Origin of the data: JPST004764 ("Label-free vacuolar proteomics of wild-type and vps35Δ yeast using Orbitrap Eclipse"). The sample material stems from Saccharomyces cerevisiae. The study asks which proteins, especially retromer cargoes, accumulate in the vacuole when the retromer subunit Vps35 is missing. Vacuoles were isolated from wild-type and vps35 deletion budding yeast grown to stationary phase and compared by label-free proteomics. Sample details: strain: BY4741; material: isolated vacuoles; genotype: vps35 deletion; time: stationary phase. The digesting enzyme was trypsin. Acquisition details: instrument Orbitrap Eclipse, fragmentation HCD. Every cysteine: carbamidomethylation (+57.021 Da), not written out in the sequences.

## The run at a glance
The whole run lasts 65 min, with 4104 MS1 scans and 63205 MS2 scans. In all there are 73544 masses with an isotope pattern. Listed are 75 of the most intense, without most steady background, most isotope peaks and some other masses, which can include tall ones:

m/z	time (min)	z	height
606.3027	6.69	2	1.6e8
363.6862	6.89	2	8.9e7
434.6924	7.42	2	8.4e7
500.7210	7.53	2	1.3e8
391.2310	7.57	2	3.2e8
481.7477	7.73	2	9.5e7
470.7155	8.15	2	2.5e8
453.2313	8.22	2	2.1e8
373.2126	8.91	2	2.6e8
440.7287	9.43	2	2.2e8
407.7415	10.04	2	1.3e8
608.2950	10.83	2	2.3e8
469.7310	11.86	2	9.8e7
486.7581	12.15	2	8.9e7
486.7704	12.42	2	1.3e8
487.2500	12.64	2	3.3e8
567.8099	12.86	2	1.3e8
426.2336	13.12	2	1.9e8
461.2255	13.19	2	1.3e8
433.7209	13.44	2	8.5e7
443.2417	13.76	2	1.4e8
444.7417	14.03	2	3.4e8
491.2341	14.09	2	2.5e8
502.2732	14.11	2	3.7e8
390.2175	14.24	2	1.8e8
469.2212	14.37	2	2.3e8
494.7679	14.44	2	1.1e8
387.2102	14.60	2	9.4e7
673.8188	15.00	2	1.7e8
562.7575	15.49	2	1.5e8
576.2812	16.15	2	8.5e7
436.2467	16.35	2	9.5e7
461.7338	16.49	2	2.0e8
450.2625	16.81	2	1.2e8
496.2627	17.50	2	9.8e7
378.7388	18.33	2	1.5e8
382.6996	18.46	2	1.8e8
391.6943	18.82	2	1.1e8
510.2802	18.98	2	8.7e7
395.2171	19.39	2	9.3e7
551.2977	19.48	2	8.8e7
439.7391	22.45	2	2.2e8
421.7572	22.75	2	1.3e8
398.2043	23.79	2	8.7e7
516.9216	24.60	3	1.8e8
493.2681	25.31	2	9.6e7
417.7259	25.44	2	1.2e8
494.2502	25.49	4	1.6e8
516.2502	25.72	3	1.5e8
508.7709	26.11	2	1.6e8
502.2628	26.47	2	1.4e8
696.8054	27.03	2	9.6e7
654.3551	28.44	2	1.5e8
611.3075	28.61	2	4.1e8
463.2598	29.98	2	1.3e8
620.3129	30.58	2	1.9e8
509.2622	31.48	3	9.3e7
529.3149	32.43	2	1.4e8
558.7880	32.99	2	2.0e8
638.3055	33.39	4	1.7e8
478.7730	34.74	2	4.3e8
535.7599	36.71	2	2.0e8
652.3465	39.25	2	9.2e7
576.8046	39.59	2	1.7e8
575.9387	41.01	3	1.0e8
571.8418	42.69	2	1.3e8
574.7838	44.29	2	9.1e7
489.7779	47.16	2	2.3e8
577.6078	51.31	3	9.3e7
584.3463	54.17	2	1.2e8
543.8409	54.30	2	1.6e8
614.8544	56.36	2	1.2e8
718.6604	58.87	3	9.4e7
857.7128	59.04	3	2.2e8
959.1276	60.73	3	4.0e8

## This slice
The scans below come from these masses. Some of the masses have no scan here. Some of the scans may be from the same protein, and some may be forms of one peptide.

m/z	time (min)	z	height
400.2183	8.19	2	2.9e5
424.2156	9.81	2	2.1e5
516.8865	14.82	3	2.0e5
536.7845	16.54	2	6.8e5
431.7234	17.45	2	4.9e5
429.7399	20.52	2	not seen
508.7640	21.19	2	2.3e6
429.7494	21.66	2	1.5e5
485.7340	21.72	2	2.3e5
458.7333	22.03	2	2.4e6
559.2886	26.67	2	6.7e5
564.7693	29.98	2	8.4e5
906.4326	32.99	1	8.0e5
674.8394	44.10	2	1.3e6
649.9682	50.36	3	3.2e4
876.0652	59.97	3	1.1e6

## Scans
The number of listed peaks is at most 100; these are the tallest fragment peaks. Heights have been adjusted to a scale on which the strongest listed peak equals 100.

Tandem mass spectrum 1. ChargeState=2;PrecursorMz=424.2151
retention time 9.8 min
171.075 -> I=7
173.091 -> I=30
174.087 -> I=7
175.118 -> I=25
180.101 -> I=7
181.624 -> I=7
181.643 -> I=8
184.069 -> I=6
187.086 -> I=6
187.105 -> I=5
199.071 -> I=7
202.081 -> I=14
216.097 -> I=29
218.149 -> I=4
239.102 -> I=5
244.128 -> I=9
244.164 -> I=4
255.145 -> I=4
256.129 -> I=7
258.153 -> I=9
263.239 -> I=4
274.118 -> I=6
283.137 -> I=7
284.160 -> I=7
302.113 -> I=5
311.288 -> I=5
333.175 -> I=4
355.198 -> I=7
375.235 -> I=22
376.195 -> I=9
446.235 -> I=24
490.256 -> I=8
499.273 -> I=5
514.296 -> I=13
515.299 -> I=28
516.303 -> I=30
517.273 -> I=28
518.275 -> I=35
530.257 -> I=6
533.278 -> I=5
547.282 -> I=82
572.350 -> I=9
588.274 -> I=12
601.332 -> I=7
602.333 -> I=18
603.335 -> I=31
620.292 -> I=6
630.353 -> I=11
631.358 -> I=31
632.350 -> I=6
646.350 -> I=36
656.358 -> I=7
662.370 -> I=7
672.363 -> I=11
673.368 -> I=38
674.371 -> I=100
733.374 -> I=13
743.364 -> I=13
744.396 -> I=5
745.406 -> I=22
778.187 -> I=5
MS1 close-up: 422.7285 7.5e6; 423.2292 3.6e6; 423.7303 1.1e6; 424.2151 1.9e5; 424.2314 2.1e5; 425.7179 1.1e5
Peak assignments: y1+ (175.12), y3+ (375.24), y4+ (490.26), y5+ (547.28), y6+ (646.35), y7+ (733.37), b2+ (202.08), y5-NH3+ (530.26), b2-H2O+ (184.07), b3-H2O+ (283.14), a2+ (174.09)
Suggested sequence: NSVGDISR
ID confidence: confident
Could also be: nothing close
Probably co-isolated: TAASPIER, charge 2, m/z 422.73; its peaks: b2+ (173.09), b3+ (244.13), y4+ (514.30), y5+ (601.33), y6+ (672.36)

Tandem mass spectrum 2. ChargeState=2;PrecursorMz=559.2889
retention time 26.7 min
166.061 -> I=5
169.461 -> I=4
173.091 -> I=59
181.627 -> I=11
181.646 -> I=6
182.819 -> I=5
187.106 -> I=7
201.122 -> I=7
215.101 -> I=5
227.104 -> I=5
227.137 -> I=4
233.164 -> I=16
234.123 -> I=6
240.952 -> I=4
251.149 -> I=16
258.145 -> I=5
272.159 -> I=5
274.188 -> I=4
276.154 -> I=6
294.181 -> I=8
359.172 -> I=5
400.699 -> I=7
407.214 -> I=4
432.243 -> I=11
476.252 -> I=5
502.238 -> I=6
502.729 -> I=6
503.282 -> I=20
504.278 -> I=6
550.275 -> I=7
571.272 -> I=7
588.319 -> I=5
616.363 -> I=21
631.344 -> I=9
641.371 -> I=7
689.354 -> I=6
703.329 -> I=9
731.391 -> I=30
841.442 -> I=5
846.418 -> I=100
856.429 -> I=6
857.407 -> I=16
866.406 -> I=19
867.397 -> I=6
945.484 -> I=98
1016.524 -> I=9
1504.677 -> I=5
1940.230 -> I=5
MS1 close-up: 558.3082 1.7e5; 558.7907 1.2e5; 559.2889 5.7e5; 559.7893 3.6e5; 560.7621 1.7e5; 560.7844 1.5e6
Peak assignments: y2+ (276.15), y4+ (432.24), y5+ (503.28), y6+ (616.36), y7+ (731.39), y8+ (846.42), y9+ (945.48), y10+ (1016.52), b2+ (173.09), b3+ (272.16), y2-H2O+ (258.15), int. VD-CO (187.11), int. VD (215.10)
Suggested sequence: TAVDDLAGVEK
ID confidence: confident
Could also be: nothing close

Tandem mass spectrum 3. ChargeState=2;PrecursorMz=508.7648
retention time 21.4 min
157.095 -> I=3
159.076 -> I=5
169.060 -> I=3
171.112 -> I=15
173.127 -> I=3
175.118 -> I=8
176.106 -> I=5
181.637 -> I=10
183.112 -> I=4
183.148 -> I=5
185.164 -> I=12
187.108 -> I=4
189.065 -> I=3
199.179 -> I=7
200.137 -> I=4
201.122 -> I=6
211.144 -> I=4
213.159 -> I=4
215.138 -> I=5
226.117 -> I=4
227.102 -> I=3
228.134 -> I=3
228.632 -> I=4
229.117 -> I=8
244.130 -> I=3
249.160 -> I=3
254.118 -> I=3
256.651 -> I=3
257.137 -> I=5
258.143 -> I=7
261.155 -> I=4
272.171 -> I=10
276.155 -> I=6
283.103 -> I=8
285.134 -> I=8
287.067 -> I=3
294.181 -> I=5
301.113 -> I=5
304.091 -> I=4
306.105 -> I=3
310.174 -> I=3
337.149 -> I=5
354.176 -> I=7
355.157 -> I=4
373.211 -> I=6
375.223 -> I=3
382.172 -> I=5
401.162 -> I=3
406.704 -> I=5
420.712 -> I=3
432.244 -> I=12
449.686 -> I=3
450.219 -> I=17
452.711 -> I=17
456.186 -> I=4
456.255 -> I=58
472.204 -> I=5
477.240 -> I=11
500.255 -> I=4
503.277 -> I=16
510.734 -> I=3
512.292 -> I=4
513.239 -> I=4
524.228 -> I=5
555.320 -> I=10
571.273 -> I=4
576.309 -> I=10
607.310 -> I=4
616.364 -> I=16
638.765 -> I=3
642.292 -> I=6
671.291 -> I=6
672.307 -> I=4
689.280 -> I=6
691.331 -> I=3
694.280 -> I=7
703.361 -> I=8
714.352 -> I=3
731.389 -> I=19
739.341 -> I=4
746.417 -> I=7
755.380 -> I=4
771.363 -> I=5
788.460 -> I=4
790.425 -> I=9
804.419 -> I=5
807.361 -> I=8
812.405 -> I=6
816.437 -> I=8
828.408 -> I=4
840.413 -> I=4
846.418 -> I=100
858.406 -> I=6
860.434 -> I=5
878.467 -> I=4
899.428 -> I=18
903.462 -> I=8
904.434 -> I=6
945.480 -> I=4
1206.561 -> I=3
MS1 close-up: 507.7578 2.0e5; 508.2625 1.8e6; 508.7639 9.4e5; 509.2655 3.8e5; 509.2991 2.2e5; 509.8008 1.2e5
Relative to scan 2, this peptide measures about 101.05 Da lighter. Shared peaks include scan 2's y2+, y4+, y5+, y6+, y7+, y8+ and y9+. Shifted by that mass: that scan's b3+ to 171.11 (b2+ here).
Peak assignments: y2+ (276.16), y3+ (375.22), y4+ (432.24), y5+ (503.28), y6+ (616.36), y7+ (731.39), y8+ (846.42), y9+ (945.48), b2+ (171.11), b4+ (401.16), y8-H2O+ (828.41), a3+ (258.14), parent-NH3++ (500.26), int. AGV (228.13)
Suggested sequence: AVDDLAGVEK
ID confidence: confident
Could also be: nothing close

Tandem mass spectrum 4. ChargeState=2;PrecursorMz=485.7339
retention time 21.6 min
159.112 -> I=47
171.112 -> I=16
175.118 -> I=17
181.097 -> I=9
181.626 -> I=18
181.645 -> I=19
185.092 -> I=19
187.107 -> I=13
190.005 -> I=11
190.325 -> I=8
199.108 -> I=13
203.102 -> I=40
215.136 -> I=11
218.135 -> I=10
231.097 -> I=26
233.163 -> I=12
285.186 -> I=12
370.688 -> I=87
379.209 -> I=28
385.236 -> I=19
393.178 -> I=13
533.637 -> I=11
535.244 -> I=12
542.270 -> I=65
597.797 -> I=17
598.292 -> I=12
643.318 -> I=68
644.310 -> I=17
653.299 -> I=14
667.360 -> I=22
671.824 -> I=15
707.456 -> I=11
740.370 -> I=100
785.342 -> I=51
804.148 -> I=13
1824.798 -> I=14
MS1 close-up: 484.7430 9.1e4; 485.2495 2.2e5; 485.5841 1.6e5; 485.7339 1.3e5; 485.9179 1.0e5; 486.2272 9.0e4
Peak assignments: y1+ (175.12), y3+ (379.21), y4+ (542.27), y5+ (643.32), y6+ (740.37), y6++ (370.69), b2+ (231.10), a2+ (203.10), int. TP-CO (171.11), int. TP-H2O (181.10), int. TP (199.11)
Suggested sequence: ETPTYGFR
ID confidence: confident
Could also be: nothing close

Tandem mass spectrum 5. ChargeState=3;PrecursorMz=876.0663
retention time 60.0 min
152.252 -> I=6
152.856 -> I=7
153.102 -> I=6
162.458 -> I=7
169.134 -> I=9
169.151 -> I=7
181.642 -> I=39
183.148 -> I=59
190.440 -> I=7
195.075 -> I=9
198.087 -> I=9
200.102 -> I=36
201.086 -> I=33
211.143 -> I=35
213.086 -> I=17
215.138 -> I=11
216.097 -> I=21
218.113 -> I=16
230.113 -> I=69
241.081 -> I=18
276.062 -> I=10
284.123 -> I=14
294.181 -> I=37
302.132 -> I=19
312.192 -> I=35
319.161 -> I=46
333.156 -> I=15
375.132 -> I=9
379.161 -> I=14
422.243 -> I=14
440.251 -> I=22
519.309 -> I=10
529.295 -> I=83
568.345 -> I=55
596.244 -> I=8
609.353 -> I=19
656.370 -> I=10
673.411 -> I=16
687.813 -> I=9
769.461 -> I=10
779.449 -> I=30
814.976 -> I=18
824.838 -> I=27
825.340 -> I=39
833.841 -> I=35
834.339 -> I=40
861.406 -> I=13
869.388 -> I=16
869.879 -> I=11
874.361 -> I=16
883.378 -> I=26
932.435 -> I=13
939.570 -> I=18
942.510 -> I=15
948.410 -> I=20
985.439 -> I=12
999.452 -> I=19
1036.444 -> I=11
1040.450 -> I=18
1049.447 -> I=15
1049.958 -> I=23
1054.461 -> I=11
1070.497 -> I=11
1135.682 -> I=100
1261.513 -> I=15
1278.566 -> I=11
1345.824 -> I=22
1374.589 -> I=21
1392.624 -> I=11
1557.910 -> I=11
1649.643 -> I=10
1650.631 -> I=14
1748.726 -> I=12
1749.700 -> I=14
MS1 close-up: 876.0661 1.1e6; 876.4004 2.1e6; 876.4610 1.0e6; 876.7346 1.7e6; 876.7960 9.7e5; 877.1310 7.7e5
Peak assignments: y2+ (218.11), y3+ (319.16), y5+ (529.30), b2+ (216.10), b3+ (379.16), b14++ (833.84), b15++ (883.38), b18++ (1049.45), y2-H2O+ (200.10), y2-NH3+ (201.09), y3-NH3+ (302.13), y9-H2O+ (942.51), b2-H2O+ (198.09), b11-NH3+ (1261.51), b12-NH3+ (1374.59), b14-NH3+ (1649.64), b14-H2O++ (824.84), b15-NH3+ (1748.73), b15-H2O++ (874.36), b18-H2O++ (1040.45), int. PIT-H2O (294.18), int. PIT (312.19), int. FGQ (333.16), int. CDV (375.13), int. QPIT (440.25), b14-H2O++ iso1 (825.34), b14++ iso1 (834.34)
Suggested sequence: QSYFSNEEGHVLCDVFGQPITQA
ID confidence: fairly confident
Could also be: nothing close

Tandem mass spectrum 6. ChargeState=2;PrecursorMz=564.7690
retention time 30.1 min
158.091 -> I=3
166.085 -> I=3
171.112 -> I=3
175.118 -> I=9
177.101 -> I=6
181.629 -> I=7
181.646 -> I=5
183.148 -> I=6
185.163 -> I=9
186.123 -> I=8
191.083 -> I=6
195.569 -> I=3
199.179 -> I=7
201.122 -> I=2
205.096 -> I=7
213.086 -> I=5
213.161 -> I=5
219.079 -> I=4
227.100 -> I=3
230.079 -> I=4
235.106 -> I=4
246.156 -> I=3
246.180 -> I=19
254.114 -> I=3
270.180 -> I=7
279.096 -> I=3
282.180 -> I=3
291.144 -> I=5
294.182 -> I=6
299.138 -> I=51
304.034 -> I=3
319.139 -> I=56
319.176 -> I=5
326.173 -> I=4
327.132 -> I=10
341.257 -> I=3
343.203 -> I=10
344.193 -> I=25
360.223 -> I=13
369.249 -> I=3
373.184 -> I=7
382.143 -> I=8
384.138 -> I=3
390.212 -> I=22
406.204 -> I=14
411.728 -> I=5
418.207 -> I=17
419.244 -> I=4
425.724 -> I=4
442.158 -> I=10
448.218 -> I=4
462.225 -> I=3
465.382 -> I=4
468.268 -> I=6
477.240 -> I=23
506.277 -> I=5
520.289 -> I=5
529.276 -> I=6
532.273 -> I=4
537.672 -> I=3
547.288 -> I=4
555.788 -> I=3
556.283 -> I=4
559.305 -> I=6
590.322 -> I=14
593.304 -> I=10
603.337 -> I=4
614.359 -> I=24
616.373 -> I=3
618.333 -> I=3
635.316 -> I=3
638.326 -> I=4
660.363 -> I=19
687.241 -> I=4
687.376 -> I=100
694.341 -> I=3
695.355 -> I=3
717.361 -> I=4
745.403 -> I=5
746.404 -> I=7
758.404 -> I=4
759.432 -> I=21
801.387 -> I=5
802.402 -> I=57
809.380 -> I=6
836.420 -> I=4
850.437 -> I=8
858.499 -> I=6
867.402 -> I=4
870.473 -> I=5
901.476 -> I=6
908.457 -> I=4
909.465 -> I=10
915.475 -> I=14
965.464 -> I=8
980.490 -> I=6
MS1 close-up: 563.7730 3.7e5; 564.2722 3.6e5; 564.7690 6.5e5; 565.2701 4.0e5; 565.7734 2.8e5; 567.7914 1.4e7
Peak assignments: y1+ (175.12), y4+ (406.20), y5+ (477.24), y6+ (590.32), y7+ (687.38), y7++ (344.19), y8+ (802.40), y9+ (965.46), b2+ (327.13), b3+ (442.16), y1-NH3+ (158.09), a2+ (299.14), int. PLA (282.18)
Suggested sequence: YYDPLASSGR
ID confidence: confident
Could also be: nothing close

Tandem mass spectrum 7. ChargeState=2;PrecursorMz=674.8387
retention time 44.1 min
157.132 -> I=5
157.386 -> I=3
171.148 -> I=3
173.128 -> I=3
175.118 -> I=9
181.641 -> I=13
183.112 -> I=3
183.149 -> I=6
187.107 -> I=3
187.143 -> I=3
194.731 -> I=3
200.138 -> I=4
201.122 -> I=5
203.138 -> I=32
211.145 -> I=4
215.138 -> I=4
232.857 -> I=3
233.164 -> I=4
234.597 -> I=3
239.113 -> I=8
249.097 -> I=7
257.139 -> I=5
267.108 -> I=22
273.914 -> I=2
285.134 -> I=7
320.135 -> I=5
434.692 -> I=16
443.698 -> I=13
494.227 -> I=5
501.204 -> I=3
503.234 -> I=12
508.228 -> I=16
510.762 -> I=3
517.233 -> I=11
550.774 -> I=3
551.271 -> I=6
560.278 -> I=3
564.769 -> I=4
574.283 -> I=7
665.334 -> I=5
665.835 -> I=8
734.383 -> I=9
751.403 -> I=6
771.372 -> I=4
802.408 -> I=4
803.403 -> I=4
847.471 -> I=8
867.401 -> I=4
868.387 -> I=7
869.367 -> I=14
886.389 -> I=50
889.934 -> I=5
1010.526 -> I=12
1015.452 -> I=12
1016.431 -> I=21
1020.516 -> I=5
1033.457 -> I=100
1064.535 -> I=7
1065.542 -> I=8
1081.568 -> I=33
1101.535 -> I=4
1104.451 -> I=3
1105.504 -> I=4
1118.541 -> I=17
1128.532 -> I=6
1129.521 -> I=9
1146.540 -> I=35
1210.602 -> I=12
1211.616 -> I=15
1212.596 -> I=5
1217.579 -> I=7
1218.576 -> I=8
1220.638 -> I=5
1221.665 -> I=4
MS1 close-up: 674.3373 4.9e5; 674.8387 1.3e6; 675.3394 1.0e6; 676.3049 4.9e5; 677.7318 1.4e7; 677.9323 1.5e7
Peak assignments: y2+ (203.14), b7+ (886.39), b7++ (443.70), b8+ (1033.46), b8++ (517.23), b9+ (1146.54), b10+ (1217.58), b7-H2O+ (868.39), b7-NH3+ (869.37), b7-H2O++ (434.69), b8-H2O+ (1015.45), b8-NH3+ (1016.43), b8-H2O++ (508.23), b9-H2O+ (1128.53), b9-NH3+ (1129.52), b9-H2O++ (564.77), a2+ (200.14), a9+ (1118.54), parent-H2O++ (665.84), b10+ iso1 (1218.58)
Suggested sequence: QVEREEDFIAL
ID confidence: confident
Could also be: nothing close

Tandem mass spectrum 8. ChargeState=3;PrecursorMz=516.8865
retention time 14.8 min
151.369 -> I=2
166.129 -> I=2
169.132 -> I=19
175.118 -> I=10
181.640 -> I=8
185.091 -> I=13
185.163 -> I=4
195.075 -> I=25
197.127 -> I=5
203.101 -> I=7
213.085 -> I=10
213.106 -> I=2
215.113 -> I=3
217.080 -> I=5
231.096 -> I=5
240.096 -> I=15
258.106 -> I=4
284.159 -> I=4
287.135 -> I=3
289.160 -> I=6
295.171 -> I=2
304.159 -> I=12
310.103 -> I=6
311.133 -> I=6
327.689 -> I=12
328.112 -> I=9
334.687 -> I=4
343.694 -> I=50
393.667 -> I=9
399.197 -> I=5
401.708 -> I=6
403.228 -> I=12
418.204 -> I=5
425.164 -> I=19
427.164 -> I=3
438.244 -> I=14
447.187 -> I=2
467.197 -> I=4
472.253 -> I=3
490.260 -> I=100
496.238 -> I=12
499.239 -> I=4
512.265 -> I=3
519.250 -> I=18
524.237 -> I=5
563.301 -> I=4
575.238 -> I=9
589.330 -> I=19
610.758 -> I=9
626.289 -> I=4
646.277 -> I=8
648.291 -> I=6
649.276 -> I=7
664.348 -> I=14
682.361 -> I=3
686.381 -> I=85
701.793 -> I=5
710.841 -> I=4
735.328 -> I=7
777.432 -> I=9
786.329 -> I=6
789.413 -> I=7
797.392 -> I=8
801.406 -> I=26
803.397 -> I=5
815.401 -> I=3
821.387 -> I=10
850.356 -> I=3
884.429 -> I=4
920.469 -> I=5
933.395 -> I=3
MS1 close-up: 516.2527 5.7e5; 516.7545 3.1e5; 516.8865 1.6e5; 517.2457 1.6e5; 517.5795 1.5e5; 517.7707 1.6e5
Peak assignments: y1+ (175.12), y2+ (289.16), y5+ (649.28), y6+ (786.33), y6++ (393.67), y7+ (933.40), y7++ (467.20), y9++ (575.24), y10++ (610.76), y11++ (646.28), b2+ (258.11), y12-NH3++ (701.79), b2-H2O+ (240.10), b3-H2O+ (311.13)
Suggested sequence: EQAADTFHDNMNR
ID confidence: fairly confident
Could also be: nothing close

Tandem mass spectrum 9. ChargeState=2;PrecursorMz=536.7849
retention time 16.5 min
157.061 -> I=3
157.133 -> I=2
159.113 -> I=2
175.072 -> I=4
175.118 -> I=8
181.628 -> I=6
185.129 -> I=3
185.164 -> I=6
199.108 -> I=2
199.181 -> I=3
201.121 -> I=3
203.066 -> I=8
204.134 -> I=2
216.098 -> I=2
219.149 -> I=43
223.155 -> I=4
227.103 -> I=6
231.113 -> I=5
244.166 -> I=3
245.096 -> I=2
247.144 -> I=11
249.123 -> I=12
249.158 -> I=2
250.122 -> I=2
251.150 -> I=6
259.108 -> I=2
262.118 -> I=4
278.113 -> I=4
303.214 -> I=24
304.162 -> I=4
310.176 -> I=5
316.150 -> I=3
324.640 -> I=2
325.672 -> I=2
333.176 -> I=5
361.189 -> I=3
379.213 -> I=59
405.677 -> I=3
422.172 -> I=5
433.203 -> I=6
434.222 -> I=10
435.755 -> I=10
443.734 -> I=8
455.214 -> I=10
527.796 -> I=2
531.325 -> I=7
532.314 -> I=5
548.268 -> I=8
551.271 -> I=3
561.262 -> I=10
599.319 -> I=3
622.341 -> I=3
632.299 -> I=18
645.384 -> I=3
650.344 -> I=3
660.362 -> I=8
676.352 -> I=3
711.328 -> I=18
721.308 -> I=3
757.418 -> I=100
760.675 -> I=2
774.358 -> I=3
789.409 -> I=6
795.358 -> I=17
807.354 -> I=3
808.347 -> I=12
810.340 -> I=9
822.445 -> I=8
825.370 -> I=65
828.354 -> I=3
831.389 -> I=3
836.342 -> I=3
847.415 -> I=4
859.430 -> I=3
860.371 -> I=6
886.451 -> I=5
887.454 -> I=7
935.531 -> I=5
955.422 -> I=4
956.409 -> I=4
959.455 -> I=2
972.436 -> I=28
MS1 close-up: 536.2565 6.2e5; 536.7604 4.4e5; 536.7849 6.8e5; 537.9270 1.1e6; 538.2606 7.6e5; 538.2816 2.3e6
Peak assignments: y1+ (175.12), y2+ (303.21), y4+ (531.33), y5+ (660.36), y6+ (757.42), y6++ (379.21), y7++ (435.76), b2+ (203.07), b3+ (316.15), a2+ (175.07), int. DIPE (455.21)
Suggested sequence: SDIPEIDKR
ID confidence: confident
Could also be: nothing close
Probably co-isolated: VFNYNTGEK, charge 2, m/z 536.26; its peaks: b2+ (247.14), y3+ (333.18), b3+ (361.19), y4+ (434.22), y5+ (548.27), y6+ (711.33), y7+ (825.37), y8+ (972.44)

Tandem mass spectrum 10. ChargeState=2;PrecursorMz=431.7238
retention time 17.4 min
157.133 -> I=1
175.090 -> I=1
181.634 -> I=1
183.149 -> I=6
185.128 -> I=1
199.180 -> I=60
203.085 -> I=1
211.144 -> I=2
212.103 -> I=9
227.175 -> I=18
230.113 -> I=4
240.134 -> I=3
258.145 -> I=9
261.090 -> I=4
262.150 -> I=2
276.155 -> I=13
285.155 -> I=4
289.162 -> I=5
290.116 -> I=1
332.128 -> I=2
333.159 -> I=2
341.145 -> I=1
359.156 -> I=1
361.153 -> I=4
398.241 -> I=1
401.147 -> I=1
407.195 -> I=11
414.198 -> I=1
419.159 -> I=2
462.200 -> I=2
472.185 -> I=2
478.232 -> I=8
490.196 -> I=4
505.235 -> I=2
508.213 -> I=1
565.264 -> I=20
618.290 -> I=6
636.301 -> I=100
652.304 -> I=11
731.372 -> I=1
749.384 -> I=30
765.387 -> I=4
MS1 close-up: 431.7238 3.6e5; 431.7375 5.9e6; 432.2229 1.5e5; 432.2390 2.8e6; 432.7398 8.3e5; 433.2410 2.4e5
Peak assignments: y2+ (289.16), y4+ (505.24), y5+ (652.30), y6+ (765.39), b2+ (211.14), a2+ (183.15)
Suggested sequence: PIFTDNR
ID confidence: leaning
Could also be: nothing close

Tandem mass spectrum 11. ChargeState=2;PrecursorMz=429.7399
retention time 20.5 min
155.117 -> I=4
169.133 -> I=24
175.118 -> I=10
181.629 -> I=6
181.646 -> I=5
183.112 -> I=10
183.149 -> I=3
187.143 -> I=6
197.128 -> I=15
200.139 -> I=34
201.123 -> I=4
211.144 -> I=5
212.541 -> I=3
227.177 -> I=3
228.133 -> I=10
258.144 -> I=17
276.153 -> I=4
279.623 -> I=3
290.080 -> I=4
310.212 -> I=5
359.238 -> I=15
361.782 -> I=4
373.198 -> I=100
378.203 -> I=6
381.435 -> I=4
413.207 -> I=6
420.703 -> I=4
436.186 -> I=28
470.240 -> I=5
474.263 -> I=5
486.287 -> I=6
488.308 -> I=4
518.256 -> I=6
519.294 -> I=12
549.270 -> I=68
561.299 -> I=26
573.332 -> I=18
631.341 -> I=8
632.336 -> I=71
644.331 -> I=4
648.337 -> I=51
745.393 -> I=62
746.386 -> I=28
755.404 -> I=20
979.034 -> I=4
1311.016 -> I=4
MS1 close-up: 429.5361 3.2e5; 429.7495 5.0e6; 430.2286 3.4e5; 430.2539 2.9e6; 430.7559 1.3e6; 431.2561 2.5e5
Peak assignments: y2+ (276.15), y3+ (436.19), y4+ (549.27), y5+ (648.34), y6+ (745.39), y6++ (373.20), b2+ (211.14), b3+ (310.21), y2-H2O+ (258.14), a2+ (183.15), int. PV-CO (169.13), int. PV (197.13), int. CE (290.08), int. PVIC (470.24)
Suggested sequence: IPVICEK
ID confidence: confident
Could also be: nothing close
Probably co-isolated: NLASDALR, charge 2, m/z 430.23; its peaks: y1+ (175.12), b2+ (228.13), y3+ (359.24), y4+ (474.26), y5+ (561.30), y6+ (632.34)

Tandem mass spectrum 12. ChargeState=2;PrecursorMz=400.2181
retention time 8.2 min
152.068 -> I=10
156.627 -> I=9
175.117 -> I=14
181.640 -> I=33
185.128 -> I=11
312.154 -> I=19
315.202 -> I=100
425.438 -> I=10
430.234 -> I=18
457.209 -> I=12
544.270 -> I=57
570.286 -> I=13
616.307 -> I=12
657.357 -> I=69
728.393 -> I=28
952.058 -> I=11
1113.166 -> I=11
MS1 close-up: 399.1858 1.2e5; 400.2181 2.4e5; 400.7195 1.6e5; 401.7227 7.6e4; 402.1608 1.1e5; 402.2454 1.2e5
Peak assignments: y3+ (315.20), y4+ (430.23), y5+ (544.27), y6+ (657.36), y7+ (728.39), int. AL (185.13)
Suggested sequence: AALNDPAK
ID confidence: confident
Could also be: nothing close

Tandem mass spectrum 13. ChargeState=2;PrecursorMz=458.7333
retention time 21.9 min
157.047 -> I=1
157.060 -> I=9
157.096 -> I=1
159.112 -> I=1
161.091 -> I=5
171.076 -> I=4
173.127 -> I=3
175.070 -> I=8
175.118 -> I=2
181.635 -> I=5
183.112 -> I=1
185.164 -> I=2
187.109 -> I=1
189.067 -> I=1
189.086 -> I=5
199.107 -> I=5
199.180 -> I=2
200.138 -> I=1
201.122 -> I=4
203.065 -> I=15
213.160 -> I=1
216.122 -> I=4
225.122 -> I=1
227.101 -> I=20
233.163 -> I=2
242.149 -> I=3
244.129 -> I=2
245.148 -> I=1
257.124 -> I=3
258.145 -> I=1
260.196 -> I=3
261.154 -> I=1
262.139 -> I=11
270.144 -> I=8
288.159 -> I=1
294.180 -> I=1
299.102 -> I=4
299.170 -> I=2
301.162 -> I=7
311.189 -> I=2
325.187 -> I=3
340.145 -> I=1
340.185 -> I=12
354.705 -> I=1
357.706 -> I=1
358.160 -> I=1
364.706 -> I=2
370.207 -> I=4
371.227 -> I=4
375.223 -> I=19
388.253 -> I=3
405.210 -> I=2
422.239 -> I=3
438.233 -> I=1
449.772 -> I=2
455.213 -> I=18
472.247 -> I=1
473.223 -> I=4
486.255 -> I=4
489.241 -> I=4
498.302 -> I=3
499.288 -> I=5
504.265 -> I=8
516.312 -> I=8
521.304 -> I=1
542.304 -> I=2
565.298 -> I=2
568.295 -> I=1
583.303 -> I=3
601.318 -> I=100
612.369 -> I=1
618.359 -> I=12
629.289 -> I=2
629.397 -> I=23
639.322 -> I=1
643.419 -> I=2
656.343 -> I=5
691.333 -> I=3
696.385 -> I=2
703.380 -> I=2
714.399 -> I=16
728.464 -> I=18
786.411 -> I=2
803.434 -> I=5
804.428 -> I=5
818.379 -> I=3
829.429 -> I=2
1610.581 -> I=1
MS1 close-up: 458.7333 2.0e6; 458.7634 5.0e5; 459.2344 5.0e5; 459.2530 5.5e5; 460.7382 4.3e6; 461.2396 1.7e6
Against scan 9, this peptide measures about 156.10 Da lighter. Recurring here: that scan's b2+. Shifted by that mass, divided by the ion's charge: scan 9's y4+ to 375.22 (y3+ here), y5+ to 504.27 (y4+ here), y6+ to 601.32 (y5+ here), y6++ to 301.16 (y5++ here), y7++ to 357.71 (y6++ here).
Peak assignments: y2+ (262.14), y3+ (375.22), y4+ (504.27), y5+ (601.32), y5++ (301.16), y6+ (714.40), y6++ (357.71), y7+ (829.43), b2+ (203.07), y2-H2O+ (244.13), y4-H2O+ (486.26), y5-H2O+ (583.30), y6-H2O+ (696.39), a2+ (175.07), int. PE-CO (199.11), int. PE (227.10), int. IPE (340.19), int. EID (358.16), int. DIPE (455.21)
Suggested sequence: SDIPEIDK
ID confidence: confident
Could also be: nothing close

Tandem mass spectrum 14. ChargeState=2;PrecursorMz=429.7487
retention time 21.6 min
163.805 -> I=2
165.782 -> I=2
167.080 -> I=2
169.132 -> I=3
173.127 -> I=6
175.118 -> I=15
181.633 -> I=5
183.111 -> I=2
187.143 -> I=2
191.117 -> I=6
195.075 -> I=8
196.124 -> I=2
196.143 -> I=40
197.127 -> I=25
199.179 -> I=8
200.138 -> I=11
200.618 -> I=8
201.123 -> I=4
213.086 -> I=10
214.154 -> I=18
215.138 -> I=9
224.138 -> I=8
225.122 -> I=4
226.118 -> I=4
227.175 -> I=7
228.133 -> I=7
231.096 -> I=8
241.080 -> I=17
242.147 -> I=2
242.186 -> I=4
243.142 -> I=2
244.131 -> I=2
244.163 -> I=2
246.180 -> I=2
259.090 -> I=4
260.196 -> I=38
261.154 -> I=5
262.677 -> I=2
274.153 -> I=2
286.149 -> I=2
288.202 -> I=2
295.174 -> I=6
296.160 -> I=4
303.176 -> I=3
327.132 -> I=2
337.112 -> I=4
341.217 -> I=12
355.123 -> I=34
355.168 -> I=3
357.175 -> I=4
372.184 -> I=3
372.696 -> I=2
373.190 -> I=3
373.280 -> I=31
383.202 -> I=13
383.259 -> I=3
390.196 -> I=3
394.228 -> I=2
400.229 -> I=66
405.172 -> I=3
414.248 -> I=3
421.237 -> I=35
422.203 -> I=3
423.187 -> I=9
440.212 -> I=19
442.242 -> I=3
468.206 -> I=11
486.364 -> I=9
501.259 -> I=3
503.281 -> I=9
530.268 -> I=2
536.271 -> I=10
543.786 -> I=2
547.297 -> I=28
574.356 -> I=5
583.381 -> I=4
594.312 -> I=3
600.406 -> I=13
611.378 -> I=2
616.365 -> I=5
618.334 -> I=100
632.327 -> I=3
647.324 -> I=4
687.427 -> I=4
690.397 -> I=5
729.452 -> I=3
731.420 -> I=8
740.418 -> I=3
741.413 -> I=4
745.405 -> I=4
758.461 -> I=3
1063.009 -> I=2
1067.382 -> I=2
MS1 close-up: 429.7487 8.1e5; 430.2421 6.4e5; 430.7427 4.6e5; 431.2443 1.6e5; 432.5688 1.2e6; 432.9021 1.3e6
Peak assignments: y2+ (260.20), y3+ (373.28), y4+ (486.36), y5+ (600.41), y6+ (729.45), b2+ (259.09), y2-H2O+ (242.19), y5-NH3+ (583.38), b2-H2O+ (241.08), b3-H2O+ (355.12), b4-H2O+ (468.21), a2+ (231.10), parent-NH3++ (421.24), int. NII (341.22), int. ENI (357.18)
Suggested sequence: EENIILK
ID confidence: fairly confident
Could also be: nothing close

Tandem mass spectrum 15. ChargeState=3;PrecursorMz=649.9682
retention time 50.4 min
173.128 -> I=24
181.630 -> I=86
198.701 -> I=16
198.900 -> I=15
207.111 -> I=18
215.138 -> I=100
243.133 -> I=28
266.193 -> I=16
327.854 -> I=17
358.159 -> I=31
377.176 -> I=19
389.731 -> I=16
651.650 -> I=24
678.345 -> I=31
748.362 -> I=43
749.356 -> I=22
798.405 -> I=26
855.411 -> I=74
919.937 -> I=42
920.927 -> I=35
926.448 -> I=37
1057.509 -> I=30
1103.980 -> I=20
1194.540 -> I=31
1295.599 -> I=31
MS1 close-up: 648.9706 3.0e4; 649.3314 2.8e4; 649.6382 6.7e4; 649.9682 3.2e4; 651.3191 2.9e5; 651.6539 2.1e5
Peak assignments: no ion series assigned
Suggested sequence: not identified

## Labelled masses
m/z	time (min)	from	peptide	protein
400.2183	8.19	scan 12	AALNDPAK	AIM46
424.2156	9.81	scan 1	NSVGDISR	STU2
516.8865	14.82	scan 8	EQAADTFHDNMNR	YMR295C
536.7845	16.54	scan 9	SDIPEIDKR	ATG8
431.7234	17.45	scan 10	PIFTDNR (uncertain)	ACC1, if the peptide is right
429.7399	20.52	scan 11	IPVICEK	ATG8
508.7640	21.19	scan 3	AVDDLAGVEK	ACC1
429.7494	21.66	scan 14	EENIILK	ACC1
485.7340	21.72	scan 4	ETPTYGFR	YMR295C
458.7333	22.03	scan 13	SDIPEIDK	ATG8
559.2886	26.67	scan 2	TAVDDLAGVEK	ACC1
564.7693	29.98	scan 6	YYDPLASSGR	STU2
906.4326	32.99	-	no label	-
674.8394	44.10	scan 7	QVEREEDFIAL	ACC1
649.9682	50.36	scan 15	no label	-
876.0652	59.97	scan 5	QSYFSNEEGHVLCDVFGQPITQA	YMR295C

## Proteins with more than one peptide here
- Scans 1 and 6: 2 peptides of Protein STU2 (STU2, P46675). These scans cover residues 39-46 and 445-454 of its 888 residues.
- Scans 2, 3, 7 and 14: 4 peptides of Acetyl-CoA carboxylase (ACC1, Q00955). These scans cover residues 264-274, 947-953 and 1792-1802 of its 2233 residues. Scan 10 may belong here too.
- Scans 4, 5 and 8: 3 peptides of Uncharacterized protein YMR295C (YMR295C, Q03559). These scans cover residues 57-92 and 127-134 of its 197 residues.
- Scans 9, 11 and 13: 3 peptides of Autophagy-related protein 8 (ATG8, P38182). These scans cover residues 29-35 and 39-47 of its 117 residues.